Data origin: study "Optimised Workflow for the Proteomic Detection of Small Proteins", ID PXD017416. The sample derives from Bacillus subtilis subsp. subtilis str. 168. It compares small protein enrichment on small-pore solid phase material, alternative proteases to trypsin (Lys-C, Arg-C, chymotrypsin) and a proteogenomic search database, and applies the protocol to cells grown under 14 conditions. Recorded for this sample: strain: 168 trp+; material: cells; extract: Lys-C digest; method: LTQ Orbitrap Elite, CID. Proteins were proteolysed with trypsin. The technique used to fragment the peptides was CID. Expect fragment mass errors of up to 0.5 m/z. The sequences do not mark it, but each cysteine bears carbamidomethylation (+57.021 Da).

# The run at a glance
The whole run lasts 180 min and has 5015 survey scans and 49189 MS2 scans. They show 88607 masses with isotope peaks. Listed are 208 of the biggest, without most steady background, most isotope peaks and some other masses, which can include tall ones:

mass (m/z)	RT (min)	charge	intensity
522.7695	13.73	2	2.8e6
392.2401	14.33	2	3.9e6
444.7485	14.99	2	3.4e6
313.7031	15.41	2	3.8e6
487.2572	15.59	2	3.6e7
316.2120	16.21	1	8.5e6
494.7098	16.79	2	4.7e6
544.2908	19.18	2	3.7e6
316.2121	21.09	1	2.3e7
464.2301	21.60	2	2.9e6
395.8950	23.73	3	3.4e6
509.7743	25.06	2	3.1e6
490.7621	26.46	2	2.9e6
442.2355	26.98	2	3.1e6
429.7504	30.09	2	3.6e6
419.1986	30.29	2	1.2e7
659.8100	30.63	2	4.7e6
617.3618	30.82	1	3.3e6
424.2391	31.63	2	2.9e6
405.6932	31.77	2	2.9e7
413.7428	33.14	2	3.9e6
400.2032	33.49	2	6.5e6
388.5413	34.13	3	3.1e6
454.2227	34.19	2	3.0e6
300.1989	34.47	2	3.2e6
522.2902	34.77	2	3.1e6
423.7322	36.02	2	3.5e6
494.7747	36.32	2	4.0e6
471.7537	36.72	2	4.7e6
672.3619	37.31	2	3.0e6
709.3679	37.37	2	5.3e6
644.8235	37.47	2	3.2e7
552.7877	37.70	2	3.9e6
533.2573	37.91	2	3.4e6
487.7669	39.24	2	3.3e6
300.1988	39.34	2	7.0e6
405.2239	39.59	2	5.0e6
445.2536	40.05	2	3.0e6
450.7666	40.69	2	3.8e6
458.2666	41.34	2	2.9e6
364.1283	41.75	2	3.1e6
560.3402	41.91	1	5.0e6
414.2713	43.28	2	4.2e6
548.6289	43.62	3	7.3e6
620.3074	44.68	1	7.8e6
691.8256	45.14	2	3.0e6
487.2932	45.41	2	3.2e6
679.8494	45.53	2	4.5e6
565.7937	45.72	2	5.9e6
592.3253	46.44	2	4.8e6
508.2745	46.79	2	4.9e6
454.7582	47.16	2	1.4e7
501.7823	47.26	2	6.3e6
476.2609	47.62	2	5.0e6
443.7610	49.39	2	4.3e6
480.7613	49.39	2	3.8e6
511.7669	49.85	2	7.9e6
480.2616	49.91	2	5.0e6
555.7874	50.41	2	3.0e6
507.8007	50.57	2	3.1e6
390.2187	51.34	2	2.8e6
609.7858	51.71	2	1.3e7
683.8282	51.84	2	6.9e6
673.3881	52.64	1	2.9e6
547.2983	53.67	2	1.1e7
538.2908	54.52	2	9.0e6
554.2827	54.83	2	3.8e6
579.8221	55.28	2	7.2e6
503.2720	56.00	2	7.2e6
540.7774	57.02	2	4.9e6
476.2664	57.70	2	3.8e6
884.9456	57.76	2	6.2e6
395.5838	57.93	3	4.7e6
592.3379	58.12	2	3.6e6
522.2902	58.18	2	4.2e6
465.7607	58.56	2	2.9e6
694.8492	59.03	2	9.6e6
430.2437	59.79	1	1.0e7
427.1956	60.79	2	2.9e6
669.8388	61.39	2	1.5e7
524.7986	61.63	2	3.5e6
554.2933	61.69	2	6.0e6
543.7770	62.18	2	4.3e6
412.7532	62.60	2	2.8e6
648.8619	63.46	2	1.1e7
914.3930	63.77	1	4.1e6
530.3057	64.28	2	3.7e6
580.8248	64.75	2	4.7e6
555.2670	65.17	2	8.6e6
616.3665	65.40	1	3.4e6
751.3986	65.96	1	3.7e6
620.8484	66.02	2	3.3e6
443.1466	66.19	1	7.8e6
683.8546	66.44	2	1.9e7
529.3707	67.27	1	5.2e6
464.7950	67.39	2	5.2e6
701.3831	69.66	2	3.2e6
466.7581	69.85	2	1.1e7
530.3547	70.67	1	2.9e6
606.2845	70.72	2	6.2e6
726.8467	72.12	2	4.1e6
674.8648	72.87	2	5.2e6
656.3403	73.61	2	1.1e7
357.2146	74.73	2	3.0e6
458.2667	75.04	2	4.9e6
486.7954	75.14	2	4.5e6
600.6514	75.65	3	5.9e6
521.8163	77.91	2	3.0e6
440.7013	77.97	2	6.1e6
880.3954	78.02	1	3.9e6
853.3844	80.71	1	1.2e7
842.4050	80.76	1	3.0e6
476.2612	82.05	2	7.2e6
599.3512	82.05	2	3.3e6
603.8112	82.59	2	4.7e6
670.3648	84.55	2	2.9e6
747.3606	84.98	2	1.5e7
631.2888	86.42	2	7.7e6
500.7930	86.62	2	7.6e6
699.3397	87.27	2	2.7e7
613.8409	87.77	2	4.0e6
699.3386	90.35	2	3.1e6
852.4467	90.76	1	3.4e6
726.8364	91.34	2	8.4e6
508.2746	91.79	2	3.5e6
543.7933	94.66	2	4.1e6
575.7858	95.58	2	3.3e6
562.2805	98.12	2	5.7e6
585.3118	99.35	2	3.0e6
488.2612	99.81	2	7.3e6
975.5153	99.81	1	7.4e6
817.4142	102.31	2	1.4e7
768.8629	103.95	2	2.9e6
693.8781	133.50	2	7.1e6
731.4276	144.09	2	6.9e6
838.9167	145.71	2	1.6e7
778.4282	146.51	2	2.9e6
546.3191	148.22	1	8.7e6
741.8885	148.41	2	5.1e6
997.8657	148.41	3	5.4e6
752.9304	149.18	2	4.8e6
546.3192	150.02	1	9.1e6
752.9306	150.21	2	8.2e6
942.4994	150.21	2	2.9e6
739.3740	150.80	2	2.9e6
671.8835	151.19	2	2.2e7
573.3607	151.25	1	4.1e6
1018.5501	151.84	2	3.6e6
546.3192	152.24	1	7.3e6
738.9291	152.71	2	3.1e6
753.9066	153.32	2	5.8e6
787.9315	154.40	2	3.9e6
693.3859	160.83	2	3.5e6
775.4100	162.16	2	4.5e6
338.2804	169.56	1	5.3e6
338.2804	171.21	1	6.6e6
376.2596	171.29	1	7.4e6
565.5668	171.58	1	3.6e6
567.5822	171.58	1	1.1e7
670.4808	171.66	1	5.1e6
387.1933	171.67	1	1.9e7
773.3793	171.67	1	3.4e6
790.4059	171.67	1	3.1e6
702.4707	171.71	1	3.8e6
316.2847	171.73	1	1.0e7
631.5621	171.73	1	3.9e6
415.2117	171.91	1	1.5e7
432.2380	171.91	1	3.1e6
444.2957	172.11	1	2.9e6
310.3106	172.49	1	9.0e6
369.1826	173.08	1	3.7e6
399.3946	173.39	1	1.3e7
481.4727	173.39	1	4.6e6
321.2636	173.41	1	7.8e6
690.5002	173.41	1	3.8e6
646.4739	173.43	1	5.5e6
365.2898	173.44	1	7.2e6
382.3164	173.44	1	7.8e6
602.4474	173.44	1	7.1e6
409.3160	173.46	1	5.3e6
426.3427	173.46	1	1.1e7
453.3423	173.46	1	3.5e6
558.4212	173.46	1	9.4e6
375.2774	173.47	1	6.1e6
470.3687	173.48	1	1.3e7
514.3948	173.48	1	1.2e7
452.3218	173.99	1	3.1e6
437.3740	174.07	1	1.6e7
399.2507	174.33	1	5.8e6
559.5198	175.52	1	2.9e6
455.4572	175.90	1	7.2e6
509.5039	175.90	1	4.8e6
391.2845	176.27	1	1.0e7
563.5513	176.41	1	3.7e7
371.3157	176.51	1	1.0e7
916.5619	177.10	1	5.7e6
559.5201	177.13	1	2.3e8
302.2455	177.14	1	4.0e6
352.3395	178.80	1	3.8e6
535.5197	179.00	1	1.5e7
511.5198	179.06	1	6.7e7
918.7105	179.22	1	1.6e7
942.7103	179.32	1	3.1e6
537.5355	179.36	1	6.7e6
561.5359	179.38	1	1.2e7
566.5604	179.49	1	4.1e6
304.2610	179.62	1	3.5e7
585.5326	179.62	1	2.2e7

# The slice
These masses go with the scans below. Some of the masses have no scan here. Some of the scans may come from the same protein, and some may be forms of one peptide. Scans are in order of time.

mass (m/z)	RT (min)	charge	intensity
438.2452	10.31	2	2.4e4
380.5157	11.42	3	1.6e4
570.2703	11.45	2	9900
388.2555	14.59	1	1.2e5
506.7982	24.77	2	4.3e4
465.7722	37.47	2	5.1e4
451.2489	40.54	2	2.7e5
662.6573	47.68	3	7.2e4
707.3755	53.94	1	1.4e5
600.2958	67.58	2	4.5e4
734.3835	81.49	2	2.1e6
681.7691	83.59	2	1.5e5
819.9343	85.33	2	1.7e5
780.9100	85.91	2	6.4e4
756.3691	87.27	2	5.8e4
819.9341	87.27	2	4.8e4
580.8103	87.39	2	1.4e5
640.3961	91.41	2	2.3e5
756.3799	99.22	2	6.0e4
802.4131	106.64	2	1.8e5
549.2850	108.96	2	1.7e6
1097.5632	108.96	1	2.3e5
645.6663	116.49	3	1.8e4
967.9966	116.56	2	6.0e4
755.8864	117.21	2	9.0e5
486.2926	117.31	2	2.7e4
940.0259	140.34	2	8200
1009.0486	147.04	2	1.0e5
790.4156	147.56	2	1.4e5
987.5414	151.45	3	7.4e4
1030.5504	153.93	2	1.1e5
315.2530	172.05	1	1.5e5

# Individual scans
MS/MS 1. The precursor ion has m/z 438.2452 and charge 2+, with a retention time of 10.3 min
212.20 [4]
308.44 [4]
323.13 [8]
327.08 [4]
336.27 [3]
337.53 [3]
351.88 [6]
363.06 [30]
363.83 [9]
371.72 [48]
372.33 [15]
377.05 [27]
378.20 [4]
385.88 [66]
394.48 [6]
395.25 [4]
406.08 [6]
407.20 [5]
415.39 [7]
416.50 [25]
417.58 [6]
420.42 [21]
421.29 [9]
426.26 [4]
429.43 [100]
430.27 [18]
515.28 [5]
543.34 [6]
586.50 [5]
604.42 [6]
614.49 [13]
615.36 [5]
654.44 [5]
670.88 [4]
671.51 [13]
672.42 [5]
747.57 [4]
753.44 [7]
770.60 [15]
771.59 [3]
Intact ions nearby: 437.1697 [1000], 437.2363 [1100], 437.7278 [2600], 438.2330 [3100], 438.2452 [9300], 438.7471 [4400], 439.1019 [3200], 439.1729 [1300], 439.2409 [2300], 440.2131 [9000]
Peak identities: b7^2 = 385.88, prec-H2O^2 = 429.43, b4 = 515.28, a5 = 586.50, b5 = 614.49, b5 M+1 = 615.36, b6-NH3 = 654.44, b6 = 671.51, b6 M+1 = 672.42, y7 = 747.57, b7-NH3 = 753.44, b7 = 770.60, b7 M+1 = 771.59
Leading candidate: KKEEVGVS
Reliability: firm, 98%
From: Sulfate adenylyltransferase (sat, O34764)

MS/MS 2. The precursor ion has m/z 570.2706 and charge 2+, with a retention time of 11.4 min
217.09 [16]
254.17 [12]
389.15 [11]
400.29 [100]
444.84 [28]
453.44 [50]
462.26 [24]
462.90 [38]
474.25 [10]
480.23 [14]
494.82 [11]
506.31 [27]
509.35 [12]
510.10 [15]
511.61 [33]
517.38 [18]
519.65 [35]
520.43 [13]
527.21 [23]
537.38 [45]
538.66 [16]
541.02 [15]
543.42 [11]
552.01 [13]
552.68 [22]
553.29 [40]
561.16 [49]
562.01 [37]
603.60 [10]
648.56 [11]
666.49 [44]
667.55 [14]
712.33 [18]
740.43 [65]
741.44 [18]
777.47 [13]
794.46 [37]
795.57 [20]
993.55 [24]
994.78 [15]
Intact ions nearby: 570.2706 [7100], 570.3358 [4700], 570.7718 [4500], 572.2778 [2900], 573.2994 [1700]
Peak identities: b2 = 217.09, y4 = 400.29, y8^2 = 462.26, b4 = 474.25, y9^2 = 519.65, y5 = 537.38, prec-H2O^2 = 561.16, y6 = 666.49, y6 M+1 = 667.55, a6 = 712.33, b6 = 740.43, b6 M+1 = 741.44, y7-NH3 = 777.47, y7 = 794.46, y7 M+1 = 795.57, b9 = 993.55
Leading candidate: TDEQEHPGVK
Reliability: firm, 99%
From: Sulfate adenylyltransferase (sat, O34764)

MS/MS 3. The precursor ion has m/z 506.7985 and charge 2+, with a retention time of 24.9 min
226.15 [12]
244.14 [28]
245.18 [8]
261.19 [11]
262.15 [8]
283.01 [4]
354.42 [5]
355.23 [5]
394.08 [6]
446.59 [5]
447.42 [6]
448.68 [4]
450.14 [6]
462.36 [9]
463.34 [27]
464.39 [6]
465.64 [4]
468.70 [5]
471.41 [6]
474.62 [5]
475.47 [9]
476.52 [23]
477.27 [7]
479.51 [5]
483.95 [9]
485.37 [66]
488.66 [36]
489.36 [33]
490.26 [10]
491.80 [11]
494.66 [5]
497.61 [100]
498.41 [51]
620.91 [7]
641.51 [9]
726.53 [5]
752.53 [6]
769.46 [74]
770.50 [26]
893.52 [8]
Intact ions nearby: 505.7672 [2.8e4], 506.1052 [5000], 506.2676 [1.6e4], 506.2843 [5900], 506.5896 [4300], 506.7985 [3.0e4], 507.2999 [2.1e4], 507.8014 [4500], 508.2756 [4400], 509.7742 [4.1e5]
Peak identities: y2-H2O = 226.15, y2 = 244.14, y4 = 471.41, prec-H2O^2 = 497.61, b5 = 641.51, b6-NH3 = 752.53, b6 = 769.46, b6 M+1 = 770.50
Leading candidate: (+43.01)-QIRTVQPK
Reliability: speculative, 30%
From: Dimodular nonribosomal peptide synthase (dhbF, P45745), if the peptide is right

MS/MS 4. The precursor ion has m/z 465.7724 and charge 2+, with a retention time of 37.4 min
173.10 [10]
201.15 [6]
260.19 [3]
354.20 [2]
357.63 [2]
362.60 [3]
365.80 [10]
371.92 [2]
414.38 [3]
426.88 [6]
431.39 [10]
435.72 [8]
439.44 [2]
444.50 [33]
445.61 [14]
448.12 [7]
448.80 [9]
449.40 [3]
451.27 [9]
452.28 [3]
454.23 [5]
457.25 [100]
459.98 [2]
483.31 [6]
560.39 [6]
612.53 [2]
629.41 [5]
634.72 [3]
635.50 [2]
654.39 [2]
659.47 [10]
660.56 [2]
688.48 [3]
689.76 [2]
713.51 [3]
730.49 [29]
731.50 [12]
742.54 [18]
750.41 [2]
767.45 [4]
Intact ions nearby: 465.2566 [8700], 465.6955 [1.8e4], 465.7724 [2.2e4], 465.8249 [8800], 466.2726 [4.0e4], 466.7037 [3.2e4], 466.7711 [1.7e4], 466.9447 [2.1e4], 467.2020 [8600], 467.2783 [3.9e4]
Peak identities: a2 = 173.10, b2 = 201.15, y7^2 = 365.80, y4-NH3 = 414.38, y4 = 431.39, prec-H2O^2 = 457.25, b5-NH3 = 483.31, y6 = 659.47, y6 M+1 = 660.56, y7-NH3 = 713.51, y7 = 730.49, y7 M+1 = 731.50, b8-NH3 = 767.45
Leading candidate: SLAGK(+43.01)LNGK
Reliability: speculative, 35%
From: Threonine--tRNA ligase 1 (thrS, P18255), if the peptide is right

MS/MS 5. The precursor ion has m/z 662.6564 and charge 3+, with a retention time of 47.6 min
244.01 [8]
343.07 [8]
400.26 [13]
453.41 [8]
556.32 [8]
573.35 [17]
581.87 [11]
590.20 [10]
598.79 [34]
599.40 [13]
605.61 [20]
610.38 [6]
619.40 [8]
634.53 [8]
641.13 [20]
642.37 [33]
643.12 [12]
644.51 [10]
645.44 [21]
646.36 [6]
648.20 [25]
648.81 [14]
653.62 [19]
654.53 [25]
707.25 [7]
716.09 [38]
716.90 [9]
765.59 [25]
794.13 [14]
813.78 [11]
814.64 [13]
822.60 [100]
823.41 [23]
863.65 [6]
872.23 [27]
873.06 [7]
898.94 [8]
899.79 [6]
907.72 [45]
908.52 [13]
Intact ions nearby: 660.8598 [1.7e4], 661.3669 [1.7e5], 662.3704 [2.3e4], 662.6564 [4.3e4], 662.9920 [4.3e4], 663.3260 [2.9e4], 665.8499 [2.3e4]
Peak identities: b2 = 244.01, b3 = 343.07, y4 = 400.26, y8-H2O^2 = 453.41, b5 = 556.32, y15^3 = 581.87, y16^3 = 605.61, y11^2 = 634.53, y12^2 = 716.09, y13^2 = 765.59, b13^2 = 794.13, y14^2 = 822.60, y15^2 = 872.23, y16^2 = 907.72
Leading candidate: (+43.01)-EAVNVYKTDEQEHPGVK
Reliability: good, 85%
From: Sulfate adenylyltransferase (sat, O34764)

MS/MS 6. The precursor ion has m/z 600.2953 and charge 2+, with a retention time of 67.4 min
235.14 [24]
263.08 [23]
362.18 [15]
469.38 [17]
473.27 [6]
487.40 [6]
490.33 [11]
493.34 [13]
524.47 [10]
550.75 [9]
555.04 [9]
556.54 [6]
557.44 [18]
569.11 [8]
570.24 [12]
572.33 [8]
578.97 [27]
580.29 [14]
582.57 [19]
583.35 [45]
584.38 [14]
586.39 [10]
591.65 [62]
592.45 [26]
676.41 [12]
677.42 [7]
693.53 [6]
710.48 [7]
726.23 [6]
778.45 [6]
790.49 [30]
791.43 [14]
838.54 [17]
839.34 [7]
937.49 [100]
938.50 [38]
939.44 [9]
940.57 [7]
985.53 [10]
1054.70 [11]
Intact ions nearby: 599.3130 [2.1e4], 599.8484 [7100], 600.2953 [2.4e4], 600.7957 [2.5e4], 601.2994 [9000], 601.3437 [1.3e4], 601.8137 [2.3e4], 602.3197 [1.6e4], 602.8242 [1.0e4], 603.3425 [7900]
Peak identities: a2 = 235.14, b2 = 263.08, y3 = 362.18, y7^2 = 469.38, y4-NH3 = 473.27, y4 = 490.33, b4 = 524.47, y8^2 = 550.75, prec-H2O^2 = 591.65, y5 = 676.41, y5 M+1 = 677.42, b5-NH3 = 693.53, b5 = 710.48, y6 = 790.49, y6 M+1 = 791.43, b6 = 838.54, y7 = 937.49, y7 M+1 = 938.50
Leading candidate: VYFNWQTNK
Reliability: firm, 99%
From: Nitrate reductase beta chain (narH, P42176)

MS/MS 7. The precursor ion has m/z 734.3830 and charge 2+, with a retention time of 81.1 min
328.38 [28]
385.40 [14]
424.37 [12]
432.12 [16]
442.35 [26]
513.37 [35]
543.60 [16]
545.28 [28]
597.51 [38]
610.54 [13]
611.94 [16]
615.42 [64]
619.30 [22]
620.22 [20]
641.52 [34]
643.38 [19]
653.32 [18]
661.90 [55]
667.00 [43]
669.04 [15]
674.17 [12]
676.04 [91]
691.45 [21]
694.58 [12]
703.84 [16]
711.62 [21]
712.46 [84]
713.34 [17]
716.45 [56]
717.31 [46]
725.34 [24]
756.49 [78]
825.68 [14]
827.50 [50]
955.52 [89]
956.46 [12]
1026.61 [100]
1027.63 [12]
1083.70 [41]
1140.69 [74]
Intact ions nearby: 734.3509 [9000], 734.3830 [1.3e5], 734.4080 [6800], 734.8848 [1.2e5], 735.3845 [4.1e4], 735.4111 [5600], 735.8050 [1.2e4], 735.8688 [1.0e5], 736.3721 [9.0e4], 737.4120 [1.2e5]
Peak identities: y3 = 328.38, y4 = 385.40, y5-H2O = 424.37, y5 = 442.35, y6 = 513.37, a6 = 615.42, y7 = 641.52, b6 = 643.38, b14^2 = 676.04, y8 = 712.46, y8 M+1 = 713.34, prec-H2O^2 = 725.34, b7 = 756.49, y9 = 825.68, b8 = 827.50, b9 = 955.52, b9 M+1 = 956.46, b10 = 1026.61, b10 M+1 = 1027.63, b11 = 1083.70, b12 = 1140.69
Leading candidate: FAHTDAIAQAGGPLV
Reliability: firm, 99%
From: Phosphoenolpyruvate carboxykinase (ATP) (pckA, P54418)

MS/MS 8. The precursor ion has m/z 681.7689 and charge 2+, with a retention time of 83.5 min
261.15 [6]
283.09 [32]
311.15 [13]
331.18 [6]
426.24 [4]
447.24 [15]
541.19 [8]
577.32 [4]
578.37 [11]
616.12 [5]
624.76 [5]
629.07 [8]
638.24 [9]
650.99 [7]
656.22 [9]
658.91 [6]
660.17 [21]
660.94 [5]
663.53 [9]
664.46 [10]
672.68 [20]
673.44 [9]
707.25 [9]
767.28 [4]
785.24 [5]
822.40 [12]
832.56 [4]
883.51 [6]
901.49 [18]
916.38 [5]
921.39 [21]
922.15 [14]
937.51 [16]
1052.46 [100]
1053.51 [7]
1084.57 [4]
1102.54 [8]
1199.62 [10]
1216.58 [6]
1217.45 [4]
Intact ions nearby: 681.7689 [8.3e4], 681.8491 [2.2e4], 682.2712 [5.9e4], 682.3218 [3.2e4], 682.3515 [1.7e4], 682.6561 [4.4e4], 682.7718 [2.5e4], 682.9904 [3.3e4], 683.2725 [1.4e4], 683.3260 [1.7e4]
Peak identities: y2 = 261.15, a2 = 283.09, b2 = 311.15, b3 = 426.24, y3 = 447.24, b4 = 541.19, y4 = 578.37, b5-H2O = 638.24, b5 = 656.22, prec-H2O^2 = 672.68, y5 = 707.25, b6-H2O = 767.28, b6 = 785.24, y6 = 822.40, b7 = 916.38, y7 = 937.51, y8 = 1052.46, y8 M+1 = 1053.51, b8 = 1102.54, y9 = 1199.62, b9 = 1216.58, b9 M+1 = 1217.45
Leading candidate: YFDDDEMWNK
Reliability: firm, 99%
From: Threonine--tRNA ligase 1 (thrS, P18255)

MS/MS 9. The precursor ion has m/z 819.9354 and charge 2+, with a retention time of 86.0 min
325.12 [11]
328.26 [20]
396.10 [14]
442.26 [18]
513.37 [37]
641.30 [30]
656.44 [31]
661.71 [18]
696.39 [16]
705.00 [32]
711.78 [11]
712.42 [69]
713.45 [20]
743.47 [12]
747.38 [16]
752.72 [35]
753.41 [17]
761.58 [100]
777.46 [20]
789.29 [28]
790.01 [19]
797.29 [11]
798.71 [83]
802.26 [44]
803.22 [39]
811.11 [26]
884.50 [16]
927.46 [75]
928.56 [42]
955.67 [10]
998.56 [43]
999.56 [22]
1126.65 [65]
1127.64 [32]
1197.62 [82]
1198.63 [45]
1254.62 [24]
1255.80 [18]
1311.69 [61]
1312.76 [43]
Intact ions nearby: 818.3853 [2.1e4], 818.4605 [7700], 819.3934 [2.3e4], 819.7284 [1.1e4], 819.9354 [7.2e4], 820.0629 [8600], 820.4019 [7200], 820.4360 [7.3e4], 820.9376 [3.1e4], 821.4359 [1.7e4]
Peak identities: y3 = 328.26, y5 = 442.26, y6 = 513.37, y7 = 641.30, b13^2 = 656.44, b14^2 = 705.00, y8 = 712.42, y8 M+1 = 713.45, b6 = 743.47, b15^2 = 761.58, b7-NH3 = 797.29, prec-H2O^2 = 811.11, b8 = 927.46, b8 M+1 = 928.56, b9 = 998.56, b9 M+1 = 999.56, b10 = 1126.65, b10 M+1 = 1127.64, b11 = 1197.62, b11 M+1 = 1198.63, b12 = 1254.62, b12 M+1 = 1255.80, b13 = 1311.69, b13 M+1 = 1312.76
Leading candidate: K(+43.01)FAHTDAIAQAGGPLV
Reliability: tentative, 40%
Runners-up: (+43.01)-KFAHTDAIAQAGGPLV [speculative, 35%]
From: Phosphoenolpyruvate carboxykinase (ATP) (pckA, P54418), if the peptide is right

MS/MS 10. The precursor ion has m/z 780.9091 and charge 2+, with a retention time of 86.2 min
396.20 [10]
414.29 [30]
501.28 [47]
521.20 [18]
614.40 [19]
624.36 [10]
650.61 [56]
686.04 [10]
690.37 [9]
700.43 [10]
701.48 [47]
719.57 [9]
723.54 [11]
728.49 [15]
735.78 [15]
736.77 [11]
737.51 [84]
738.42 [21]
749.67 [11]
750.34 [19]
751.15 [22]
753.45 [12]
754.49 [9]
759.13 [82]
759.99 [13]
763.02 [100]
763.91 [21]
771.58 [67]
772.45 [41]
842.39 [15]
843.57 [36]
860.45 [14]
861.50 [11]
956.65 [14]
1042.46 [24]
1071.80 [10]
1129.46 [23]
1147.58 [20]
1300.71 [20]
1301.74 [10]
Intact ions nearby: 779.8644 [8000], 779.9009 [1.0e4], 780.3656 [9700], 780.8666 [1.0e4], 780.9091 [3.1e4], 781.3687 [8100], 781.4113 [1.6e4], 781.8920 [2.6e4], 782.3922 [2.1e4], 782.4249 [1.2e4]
Peak identities: y4-H2O = 396.20, y4 = 414.29, y5 = 501.28, y6 = 614.40, a7 = 690.37, b7-H2O = 700.43, y7 = 701.48, prec-H2O^2 = 771.58, b9-H2O = 842.39, y9 = 843.57, b9 = 860.45, y10 = 956.65, b11-H2O = 1042.46, b12 = 1147.58
Leading candidate: GTTTEDIAASISPGLK
Reliability: firm, 99%
From: Threonine--tRNA ligase 1 (thrS, P18255)

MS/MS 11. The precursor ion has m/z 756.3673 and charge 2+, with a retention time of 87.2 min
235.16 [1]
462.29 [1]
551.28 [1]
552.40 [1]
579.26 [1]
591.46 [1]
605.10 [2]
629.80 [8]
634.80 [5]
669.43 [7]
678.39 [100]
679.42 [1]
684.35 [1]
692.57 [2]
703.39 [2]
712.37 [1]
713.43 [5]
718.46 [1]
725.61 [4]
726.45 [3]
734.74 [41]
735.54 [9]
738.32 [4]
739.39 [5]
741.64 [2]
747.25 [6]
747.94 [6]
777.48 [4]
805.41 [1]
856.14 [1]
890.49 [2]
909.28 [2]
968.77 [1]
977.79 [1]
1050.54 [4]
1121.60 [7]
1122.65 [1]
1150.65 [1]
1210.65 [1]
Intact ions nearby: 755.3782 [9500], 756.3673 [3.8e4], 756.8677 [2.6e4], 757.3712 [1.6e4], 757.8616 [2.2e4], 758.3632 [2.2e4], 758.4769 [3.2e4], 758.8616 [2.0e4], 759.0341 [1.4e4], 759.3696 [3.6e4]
Peak identities: y10^2 = 629.80, y11-H2O^2 = 669.43, y11^2 = 678.39, y6 = 777.48, y8 = 1050.54, y9 = 1121.60, y9 M+1 = 1122.65
Leading candidate: (+43.01)-IPHACLPEQFEK
Reliability: good, 85%
From: Dimodular nonribosomal peptide synthase (dhbF, P45745)

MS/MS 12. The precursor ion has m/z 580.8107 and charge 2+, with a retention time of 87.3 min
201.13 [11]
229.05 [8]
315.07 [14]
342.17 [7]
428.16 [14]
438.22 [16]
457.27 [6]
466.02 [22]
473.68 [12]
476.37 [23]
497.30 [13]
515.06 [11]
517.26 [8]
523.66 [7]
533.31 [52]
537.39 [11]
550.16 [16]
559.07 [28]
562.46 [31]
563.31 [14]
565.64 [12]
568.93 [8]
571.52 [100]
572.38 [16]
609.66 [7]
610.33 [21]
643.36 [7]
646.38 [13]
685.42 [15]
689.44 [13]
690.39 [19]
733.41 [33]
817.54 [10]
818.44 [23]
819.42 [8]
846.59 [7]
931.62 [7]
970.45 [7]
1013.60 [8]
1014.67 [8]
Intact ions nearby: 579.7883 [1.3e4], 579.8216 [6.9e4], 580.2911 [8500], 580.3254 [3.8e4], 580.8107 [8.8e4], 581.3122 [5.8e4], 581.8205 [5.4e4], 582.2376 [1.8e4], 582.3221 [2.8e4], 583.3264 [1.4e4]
Peak identities: y2-NH3 = 229.05, b3 = 315.07, b4 = 428.16, y4 = 476.37, b5-H2O = 497.30, b5 or y10-H2O^2 = 515.06, y10^2 = 523.66, y5 = 533.31, prec-H2O^2 = 571.52, b6-H2O = 610.33, y6 = 646.38, b7 = 685.42, y7 = 733.41, y8 = 846.59, b10 = 1014.67
Leading candidate: (+43.01)-AAELSLGETVK
Reliability: good, 90%
From: Sulfate adenylyltransferase (sat, O34764)

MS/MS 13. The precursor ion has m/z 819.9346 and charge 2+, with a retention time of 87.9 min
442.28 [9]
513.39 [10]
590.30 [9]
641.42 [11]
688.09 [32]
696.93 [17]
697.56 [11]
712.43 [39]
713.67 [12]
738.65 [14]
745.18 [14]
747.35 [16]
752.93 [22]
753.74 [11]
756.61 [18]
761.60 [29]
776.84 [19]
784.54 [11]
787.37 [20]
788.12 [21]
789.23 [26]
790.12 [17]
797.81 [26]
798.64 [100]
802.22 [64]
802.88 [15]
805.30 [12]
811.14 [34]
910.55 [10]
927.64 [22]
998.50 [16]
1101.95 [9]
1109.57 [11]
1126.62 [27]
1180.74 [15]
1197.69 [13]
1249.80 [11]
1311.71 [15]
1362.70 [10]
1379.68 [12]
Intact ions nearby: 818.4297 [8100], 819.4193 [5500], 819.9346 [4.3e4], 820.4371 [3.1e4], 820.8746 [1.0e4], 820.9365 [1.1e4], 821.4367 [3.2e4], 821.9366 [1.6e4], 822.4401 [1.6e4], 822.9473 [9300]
Peak identities: y5 = 442.28, y6 = 513.39, y7 = 641.42, y8 = 712.43, b15^2 = 761.60, prec-H2O^2 = 811.14, b8-NH3 = 910.55, b8 = 927.64, b9 = 998.50, b10-NH3 = 1109.57, b10 = 1126.62, b11 = 1197.69, y13 = 1249.80, b13 = 1311.71
Leading candidate: K(+43.01)FAHTDAIAQAGGPLV
Reliability: speculative, 20%
Runners-up: (+43.01)-KFAHTDAIAQAGGPLV [speculative, 15%]
From: Phosphoenolpyruvate carboxykinase (ATP) (pckA, P54418), if the peptide is right

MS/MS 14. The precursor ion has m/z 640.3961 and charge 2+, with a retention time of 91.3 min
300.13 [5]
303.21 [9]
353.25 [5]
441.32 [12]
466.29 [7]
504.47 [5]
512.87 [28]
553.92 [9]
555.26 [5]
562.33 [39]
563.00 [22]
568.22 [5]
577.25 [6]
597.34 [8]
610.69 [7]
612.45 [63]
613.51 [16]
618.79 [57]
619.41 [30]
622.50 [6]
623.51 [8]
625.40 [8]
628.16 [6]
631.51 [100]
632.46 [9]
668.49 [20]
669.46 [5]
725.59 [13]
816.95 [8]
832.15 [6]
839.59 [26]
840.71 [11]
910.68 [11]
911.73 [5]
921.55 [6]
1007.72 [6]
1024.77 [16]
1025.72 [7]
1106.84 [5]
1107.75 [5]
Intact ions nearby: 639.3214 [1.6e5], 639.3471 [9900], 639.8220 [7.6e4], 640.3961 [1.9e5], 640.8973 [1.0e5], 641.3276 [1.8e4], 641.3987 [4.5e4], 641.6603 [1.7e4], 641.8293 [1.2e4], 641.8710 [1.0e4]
Peak identities: y2 = 303.21, b3-NH3 = 353.25, b4 = 441.32, y9^2 = 512.87, b5 = 555.26, y10^2 = 562.33, y5 = 612.45, y5 M+1 = 613.51, prec-H2O^2 = 631.51, b6 = 668.49, b6 M+1 = 669.46, y6 = 725.59, y7 = 839.59, y7 M+1 = 840.71, y8 = 910.68, y8 M+1 = 911.73, y9-NH3 = 1007.72, y9 = 1024.77, y9 M+1 = 1025.72, y10-NH3 = 1106.84
Leading candidate: (+43.01)-IVNANLPIVRK
Reliability: good, 85%
From: Threonine--tRNA ligase 1 (thrS, P18255)

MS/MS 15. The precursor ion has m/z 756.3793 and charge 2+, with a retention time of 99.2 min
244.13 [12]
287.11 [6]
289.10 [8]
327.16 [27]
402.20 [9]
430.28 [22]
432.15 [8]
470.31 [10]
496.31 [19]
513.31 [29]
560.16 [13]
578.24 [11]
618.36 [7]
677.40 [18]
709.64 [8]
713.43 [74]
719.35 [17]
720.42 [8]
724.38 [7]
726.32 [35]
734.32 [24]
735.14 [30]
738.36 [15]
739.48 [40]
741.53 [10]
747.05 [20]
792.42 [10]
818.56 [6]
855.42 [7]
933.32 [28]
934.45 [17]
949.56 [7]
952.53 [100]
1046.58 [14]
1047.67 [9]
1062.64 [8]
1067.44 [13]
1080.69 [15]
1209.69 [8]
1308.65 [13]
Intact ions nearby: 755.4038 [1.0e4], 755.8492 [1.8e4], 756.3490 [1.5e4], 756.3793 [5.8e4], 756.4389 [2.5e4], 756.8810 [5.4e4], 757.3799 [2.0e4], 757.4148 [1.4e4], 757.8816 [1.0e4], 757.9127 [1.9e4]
Peak identities: a2 = 244.13, b3 = 432.15, b4 = 560.16, y12^2 = 677.40, y7 = 726.32, y8 = 855.42, y9 = 952.53, y10-H2O = 1062.64, b9 = 1067.44, y10 = 1080.69, b11 = 1308.65
Leading candidate: (+43.01)-DLCQPEPLAQIGK
Reliability: good, 85%
From: Dimodular nonribosomal peptide synthase (dhbF, P45745)

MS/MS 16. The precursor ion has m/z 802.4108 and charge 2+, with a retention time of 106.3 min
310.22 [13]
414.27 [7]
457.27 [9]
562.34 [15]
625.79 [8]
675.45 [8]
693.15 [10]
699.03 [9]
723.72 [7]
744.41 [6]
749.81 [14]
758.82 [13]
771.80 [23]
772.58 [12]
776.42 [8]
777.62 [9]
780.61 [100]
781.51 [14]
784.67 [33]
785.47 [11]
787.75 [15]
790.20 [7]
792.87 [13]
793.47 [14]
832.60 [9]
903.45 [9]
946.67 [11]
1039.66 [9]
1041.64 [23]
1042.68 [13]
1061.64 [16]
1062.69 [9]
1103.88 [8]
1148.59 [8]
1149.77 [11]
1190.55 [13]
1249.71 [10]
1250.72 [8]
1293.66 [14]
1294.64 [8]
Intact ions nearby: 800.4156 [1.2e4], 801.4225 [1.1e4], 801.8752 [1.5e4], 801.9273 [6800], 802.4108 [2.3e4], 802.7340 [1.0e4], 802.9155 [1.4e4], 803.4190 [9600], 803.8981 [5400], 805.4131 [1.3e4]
Peak identities: y4 = 414.27, prec-H2O^2 = 793.47, b8 = 832.60, b9 = 903.45, b12 = 1190.55
Leading candidate: (+43.01)-GTTTEDIAASISPGLK
Reliability: speculative, 35%
From: Threonine--tRNA ligase 1 (thrS, P18255), if the peptide is right

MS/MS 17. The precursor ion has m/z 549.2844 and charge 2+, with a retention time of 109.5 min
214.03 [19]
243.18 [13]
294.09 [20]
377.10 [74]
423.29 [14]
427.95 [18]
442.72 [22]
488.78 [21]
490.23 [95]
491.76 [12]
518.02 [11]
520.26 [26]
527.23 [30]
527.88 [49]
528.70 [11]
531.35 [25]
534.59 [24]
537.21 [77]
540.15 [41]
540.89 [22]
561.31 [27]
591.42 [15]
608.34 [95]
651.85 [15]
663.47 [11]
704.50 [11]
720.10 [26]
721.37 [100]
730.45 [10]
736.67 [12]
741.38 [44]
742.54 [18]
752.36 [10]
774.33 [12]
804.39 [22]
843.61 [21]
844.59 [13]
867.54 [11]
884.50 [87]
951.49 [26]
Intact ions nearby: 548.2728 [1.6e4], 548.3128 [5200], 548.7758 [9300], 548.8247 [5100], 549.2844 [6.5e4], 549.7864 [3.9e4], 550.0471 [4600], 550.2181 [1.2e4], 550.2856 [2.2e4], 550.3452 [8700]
Peak identities: b2 = 214.03, y2 = 294.09, b3 = 377.10, y3 = 423.29, y7^2 = 442.72, b4 = 490.23, y4-NH3 = 520.26, y4 = 537.21, prec-H2O^2 = 540.15, b5 = 561.31, y5 = 608.34, y6 = 721.37, b7 = 804.39, y7 = 884.50, b8 = 951.49
Leading candidate: (+43.01)-AVYLANEFK
Reliability: good, 90%
From: Phosphoenolpyruvate carboxykinase (ATP) (pckA, P54418)

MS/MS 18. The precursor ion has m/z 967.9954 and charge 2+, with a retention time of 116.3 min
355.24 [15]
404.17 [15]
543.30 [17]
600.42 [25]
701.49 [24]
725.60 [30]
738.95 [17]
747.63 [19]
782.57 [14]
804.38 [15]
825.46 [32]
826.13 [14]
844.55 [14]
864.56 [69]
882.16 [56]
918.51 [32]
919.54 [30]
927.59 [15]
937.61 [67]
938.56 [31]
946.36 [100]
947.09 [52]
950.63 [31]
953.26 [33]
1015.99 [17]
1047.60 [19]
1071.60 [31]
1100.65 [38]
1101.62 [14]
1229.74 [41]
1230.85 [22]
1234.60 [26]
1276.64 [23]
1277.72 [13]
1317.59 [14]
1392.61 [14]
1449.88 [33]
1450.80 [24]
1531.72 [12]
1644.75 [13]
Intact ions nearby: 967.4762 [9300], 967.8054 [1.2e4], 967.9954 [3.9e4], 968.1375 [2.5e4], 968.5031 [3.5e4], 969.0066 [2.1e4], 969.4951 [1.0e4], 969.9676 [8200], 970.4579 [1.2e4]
Peak identities: b3-H2O = 355.24, y4 = 404.17, b5 = 543.30, y6 = 600.42, y7 = 701.49, y13^2 = 725.60, y15^2 = 825.46, y8 = 864.56, y16^2 = 882.16, b9 = 1071.60, y10 = 1100.65, y10 M+1 = 1101.62, y11 = 1229.74, y11 M+1 = 1230.85, b10 = 1234.60, b11-H2O = 1317.59, y13 = 1449.88, y13 M+1 = 1450.80, b13 = 1531.72, b14 = 1644.75
Leading candidate: (+43.01)-EISLGYEHVYTPVLGSK
Reliability: good, 85%
From: Threonine--tRNA ligase 1 (thrS, P18255)

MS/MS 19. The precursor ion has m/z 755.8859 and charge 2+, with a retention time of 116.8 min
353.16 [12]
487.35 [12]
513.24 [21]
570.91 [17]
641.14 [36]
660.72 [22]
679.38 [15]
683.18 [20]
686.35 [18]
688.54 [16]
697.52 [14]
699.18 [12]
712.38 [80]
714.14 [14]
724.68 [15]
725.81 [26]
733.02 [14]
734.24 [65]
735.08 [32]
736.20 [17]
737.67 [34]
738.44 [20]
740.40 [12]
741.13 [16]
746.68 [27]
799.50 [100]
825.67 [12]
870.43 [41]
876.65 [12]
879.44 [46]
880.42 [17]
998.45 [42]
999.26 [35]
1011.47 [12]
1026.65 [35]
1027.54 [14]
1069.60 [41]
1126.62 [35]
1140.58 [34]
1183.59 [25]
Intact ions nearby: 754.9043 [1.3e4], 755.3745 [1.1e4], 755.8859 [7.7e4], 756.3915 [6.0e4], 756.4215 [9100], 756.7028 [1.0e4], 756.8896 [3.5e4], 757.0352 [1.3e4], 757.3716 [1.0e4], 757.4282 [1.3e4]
Against scan 7, this peptide measures about 43.01 Da heavier. Shared peaks include that scan's y6, y7, y8 and y9. Shifted by that mass: that scan's b6 to 686.35, b7 to 799.50, b8 to 870.43, b9 to 998.45, b10 to 1069.60.
Peak identities: y6 = 513.24, y7 = 641.14, b6 = 686.35, b14^2 = 697.52, y8 = 712.38, b7 = 799.50, y9 = 825.67, b8 = 870.43, b9 = 998.45, y11 = 1011.47, b10 = 1069.60, b11 = 1126.62, b12 = 1183.59
Leading candidate: (+43.01)-FAHTDAIAQAGGPLV
Reliability: fair, 80%
From: Phosphoenolpyruvate carboxykinase (ATP) (pckA, P54418), if the peptide is right

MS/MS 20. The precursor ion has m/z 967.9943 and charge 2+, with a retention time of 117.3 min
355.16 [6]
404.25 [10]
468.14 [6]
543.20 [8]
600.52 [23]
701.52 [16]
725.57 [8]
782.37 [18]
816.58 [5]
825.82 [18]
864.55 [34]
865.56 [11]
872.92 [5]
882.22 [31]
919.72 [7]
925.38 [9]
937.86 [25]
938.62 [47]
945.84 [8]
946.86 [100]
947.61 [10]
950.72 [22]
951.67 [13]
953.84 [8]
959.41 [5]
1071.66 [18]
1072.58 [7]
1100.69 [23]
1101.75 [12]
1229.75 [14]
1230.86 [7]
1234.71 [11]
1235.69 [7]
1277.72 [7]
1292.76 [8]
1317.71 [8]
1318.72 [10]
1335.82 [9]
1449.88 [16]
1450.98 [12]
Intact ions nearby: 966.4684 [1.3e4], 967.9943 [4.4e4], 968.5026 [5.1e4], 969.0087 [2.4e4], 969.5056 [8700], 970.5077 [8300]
Same precursor as scan 18. Recurring here: that scan's y7, y8, y10, y11, y13, y13^2, y15^2 and y16^2.
Peak identities: b3-H2O = 355.16, y4 = 404.25, y6 = 600.52, y7 = 701.52, y13^2 = 725.57, y14^2 = 782.37, y15-H2O^2 = 816.58, y15^2 = 825.82, y8 = 864.55, y8 M+1 = 865.56, y16^2 = 882.22, y9-H2O = 945.84, b9 = 1071.66, b9 M+1 = 1072.58, y10 = 1100.69, y10 M+1 = 1101.75, y11 = 1229.75, y11 M+1 = 1230.86, b10 = 1234.71, b10 M+1 = 1235.69, b11-H2O = 1317.71, b11 = 1335.82, y13 = 1449.88, y13 M+1 = 1450.98
Leading candidate: (+43.01)-EISLGYEHVYTPVLGSK
Reliability: good, 85%
From: Threonine--tRNA ligase 1 (thrS, P18255)

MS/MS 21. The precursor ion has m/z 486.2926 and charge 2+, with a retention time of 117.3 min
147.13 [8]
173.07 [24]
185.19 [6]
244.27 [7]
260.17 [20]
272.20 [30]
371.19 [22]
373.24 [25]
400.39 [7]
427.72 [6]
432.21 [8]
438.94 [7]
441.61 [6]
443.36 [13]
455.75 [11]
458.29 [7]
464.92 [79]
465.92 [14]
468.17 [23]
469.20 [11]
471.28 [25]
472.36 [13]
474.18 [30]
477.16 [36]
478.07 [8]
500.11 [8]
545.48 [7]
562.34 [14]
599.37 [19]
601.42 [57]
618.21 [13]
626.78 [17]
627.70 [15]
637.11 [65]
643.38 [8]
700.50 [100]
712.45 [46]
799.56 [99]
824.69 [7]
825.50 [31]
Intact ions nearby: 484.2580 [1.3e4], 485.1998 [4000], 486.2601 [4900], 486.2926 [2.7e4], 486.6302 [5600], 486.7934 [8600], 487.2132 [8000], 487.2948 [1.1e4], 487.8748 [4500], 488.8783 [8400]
Peak identities: y1 = 147.13, b1 = 173.07, a2 = 244.27, y2 = 260.17, b2 = 272.20, b3 = 371.19, y3 = 373.24, y7^2 = 400.39, y4 = 472.36, prec-H2O^2 = 477.16, b4 = 500.11, b5 = 599.37, y5 = 601.42, y6 = 700.50, b6 = 712.45, y7 = 799.56, b7 = 825.50
Leading candidate: (+43.01)-EVVEVLIK
Reliability: good, 90%
From: Sulfate adenylyltransferase (sat, O34764)

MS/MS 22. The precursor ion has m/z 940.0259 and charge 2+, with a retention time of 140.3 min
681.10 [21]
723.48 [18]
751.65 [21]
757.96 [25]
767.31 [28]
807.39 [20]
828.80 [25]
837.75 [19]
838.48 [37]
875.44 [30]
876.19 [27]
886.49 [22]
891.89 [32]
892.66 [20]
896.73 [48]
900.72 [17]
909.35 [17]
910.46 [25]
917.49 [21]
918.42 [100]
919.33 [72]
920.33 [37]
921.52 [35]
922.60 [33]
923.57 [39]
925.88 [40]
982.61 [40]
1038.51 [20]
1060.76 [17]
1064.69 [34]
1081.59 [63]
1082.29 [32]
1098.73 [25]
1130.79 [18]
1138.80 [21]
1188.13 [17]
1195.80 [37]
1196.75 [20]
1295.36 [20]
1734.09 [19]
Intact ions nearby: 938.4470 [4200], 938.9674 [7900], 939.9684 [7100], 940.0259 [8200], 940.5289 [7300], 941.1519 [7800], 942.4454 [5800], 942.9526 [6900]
Peak identities: no ion series assigned
Leading candidate: no confident match

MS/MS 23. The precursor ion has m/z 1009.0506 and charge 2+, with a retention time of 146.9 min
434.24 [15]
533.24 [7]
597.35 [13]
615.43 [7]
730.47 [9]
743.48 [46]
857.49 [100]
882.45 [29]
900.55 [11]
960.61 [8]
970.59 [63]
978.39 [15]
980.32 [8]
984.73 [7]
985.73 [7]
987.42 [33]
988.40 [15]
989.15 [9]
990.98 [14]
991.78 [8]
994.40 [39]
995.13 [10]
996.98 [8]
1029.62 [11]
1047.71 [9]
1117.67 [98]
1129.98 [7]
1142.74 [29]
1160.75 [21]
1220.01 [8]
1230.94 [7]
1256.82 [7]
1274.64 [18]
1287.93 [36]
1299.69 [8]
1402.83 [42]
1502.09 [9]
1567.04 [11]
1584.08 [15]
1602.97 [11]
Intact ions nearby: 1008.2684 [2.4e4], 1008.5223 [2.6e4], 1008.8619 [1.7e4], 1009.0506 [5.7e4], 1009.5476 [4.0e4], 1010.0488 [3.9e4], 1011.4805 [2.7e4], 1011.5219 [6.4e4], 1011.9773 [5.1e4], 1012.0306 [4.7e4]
Peak identities: y4 = 434.24, y5 = 533.24, b6-H2O = 597.35, b6 = 615.43, b7 = 730.47, y7 = 743.48, y8 = 857.49, b9-H2O = 882.45, b9 = 900.55, y9 = 970.59, b10-H2O = 1029.62, b10 = 1047.71, y10 = 1117.67, b11-H2O = 1142.74, b11 = 1160.75, y11 = 1230.94, b12-H2O = 1256.82, b12 = 1274.64, y12 = 1287.93, y13 = 1402.83, y14 = 1502.09, b15-NH3 = 1567.04, b15 = 1584.08, y15 = 1602.97
Leading candidate: TALETVDGLFLNPLVGETK
Reliability: firm, 99%
From: Sulfate adenylyltransferase (sat, O34764)

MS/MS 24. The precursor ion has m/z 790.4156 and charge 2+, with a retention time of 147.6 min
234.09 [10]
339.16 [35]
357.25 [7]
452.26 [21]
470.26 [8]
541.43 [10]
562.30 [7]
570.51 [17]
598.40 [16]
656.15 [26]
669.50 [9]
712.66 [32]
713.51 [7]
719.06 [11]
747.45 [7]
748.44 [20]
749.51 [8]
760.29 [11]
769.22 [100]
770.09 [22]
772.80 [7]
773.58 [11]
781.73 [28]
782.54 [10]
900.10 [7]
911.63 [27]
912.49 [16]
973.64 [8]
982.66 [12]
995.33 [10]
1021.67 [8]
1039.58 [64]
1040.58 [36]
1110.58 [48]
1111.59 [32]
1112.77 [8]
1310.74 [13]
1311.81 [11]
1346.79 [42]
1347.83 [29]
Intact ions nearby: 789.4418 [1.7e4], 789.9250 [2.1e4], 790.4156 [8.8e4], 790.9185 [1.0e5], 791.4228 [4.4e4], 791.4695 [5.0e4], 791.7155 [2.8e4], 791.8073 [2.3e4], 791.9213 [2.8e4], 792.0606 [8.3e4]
Peak identities: y2 = 234.09, b3-H2O = 339.16, b3 = 357.25, b4-H2O = 452.26, b4 = 470.26, b5 = 541.43, y5 = 562.30, a6 = 570.51, b6 = 598.40, y12^2 = 656.15, b7 = 669.50, y13^2 = 712.66, y6 = 748.44, y6 M+1 = 749.51, prec-H2O^2 = 781.73, y7 = 911.63, y7 M+1 = 912.49, y8 = 982.66, y9-H2O = 1021.67, y9 = 1039.58, y9 M+1 = 1040.58, y10 = 1110.58, y10 M+1 = 1111.59, y12 = 1310.74, y12 M+1 = 1311.81, b12 = 1346.79, b12 M+1 = 1347.83
Leading candidate: (+43.01)-LLSLAGAYWRGDSK
Reliability: good, 90%
From: Threonine--tRNA ligase 1 (thrS, P18255)

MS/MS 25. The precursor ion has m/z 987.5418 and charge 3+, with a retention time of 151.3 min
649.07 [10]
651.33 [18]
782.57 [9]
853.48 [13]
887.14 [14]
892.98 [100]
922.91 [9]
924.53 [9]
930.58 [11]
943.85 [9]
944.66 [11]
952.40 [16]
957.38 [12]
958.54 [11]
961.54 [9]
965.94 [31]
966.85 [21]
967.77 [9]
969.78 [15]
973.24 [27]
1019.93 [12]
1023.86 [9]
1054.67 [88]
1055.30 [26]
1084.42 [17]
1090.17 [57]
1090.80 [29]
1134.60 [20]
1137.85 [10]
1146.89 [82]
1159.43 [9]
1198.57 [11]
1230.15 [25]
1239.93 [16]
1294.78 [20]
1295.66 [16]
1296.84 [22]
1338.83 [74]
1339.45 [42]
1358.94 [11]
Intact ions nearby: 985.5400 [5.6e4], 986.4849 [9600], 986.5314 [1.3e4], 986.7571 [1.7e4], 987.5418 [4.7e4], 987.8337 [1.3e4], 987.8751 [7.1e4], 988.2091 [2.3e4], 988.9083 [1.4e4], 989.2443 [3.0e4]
Peak identities: y12^2 = 649.07, b6-H2O = 651.33, b7 = 782.57, b8 = 853.48, y16^2 or y24^3 = 892.98, y19^2 = 1054.67, y20^2 = 1090.17, y21^2 = 1146.89, y22^2 = 1239.93, y12 = 1296.84, y24^2 = 1338.83
Leading candidate: (+43.01)-GALPTWLAPVQFQVIPVSPAVHLDYAK
Reliability: speculative, 35%
From: Threonine--tRNA ligase 1 (thrS, P18255), if the peptide is right

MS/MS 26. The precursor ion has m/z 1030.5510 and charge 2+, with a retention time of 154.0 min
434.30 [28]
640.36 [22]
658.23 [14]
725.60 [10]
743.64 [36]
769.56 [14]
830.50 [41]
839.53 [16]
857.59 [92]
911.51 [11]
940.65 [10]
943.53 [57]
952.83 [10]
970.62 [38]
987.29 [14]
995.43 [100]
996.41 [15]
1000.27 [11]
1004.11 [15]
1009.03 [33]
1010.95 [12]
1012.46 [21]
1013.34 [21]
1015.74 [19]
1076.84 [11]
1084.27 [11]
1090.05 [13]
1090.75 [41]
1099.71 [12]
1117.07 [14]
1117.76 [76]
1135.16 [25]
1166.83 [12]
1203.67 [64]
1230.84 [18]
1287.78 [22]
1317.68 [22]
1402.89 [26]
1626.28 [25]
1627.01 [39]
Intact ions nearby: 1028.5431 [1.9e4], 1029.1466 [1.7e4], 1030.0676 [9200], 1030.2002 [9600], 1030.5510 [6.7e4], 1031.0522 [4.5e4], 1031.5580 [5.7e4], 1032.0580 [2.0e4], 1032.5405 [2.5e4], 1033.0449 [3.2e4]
Peak identities: y4 = 434.30, b6-H2O = 640.36, y7-H2O = 725.60, y7 = 743.64, b8 = 830.50, y8-H2O = 839.53, y8 = 857.59, b9 = 943.53, y9 = 970.62, b10 = 1090.75, y10-H2O = 1099.71, y10 = 1117.76, b11 = 1203.67, y11 = 1230.84, y12 = 1287.78, b12 = 1317.68, y13 = 1402.89, b15 = 1627.01
Leading candidate: (+43.01)-TALETVDGLFLNPLVGETK
Reliability: tentative, 40%
From: Sulfate adenylyltransferase (sat, O34764), if the peptide is right

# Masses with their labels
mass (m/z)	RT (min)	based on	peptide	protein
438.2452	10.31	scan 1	KKEEVGVS	sat
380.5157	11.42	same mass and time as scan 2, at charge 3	TDEQEHPGVK	sat
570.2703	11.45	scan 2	TDEQEHPGVK	sat
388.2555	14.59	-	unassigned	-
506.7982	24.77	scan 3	(+43.01)-QIRTVQPK (only a guess)	dhbF, if the peptide is right
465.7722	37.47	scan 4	SLAGK(+43.01)LNGK (only a guess)	thrS, if the peptide is right
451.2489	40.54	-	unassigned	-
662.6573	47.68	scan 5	(+43.01)-EAVNVYKTDEQEHPGVK	sat
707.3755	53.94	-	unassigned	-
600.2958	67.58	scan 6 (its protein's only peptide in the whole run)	VYFNWQTNK	narH (rests on one peptide)
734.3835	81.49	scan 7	FAHTDAIAQAGGPLV	pckA
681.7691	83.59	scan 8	YFDDDEMWNK	thrS
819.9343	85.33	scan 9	K(+43.01)FAHTDAIAQAGGPLV (only a guess)	pckA, if the peptide is right
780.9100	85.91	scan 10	GTTTEDIAASISPGLK	thrS
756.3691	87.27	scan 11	(+43.01)-IPHACLPEQFEK	dhbF
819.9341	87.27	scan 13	K(+43.01)FAHTDAIAQAGGPLV (only a guess)	pckA, if the peptide is right
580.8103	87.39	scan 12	(+43.01)-AAELSLGETVK	sat
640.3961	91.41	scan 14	(+43.01)-IVNANLPIVRK	thrS
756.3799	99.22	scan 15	(+43.01)-DLCQPEPLAQIGK	dhbF
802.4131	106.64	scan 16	(+43.01)-GTTTEDIAASISPGLK (only a guess)	thrS, if the peptide is right
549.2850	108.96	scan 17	(+43.01)-AVYLANEFK	pckA
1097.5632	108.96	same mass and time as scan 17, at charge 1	(+43.01)-AVYLANEFK	pckA
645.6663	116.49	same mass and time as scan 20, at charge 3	(+43.01)-EISLGYEHVYTPVLGSK	thrS
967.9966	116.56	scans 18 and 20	(+43.01)-EISLGYEHVYTPVLGSK	thrS
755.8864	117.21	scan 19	(+43.01)-FAHTDAIAQAGGPLV (uncertain)	pckA, if the peptide is right
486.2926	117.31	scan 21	(+43.01)-EVVEVLIK	sat
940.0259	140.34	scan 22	unassigned	-
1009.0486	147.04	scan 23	TALETVDGLFLNPLVGETK	sat
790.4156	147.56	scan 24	(+43.01)-LLSLAGAYWRGDSK	thrS
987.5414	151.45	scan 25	(+43.01)-GALPTWLAPVQFQVIPVSPAVHLDYAK (only a guess)	thrS, if the peptide is right
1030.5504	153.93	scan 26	(+43.01)-TALETVDGLFLNPLVGETK (only a guess)	sat, if the peptide is right
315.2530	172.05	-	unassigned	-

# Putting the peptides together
- Scans 1, 2, 5, 12, 21 and 23: 6 peptides of Sulfate adenylyltransferase (sat, O34764). These scans cover residues 85-95, 119-135, 200-218, 364-371 and 375-382 of its 382 residues. Scan 26 may belong here too.
- Scans 7 and 17: 2 peptides of Phosphoenolpyruvate carboxykinase (ATP) (pckA, P54418). These scans cover residues 499-507 and 513-527 of its 527 residues. Scans 9, 13 and 19 may belong here too.
- Scans 8, 10, 14, 18, 20 and 24: 5 peptides of Threonine--tRNA ligase 1 (thrS, P18255). These scans cover residues 20-35, 130-140, 200-213, 288-304 and 435-444 of its 643 residues. Scans 4, 16 and 25 may belong here too.
- Scans 11 and 15: 2 peptides of Dimodular nonribosomal peptide synthase (dhbF, P45745). These scans cover residues 1511-1522 and 2355-2367 of its 2378 residues. Scan 3 may belong here too.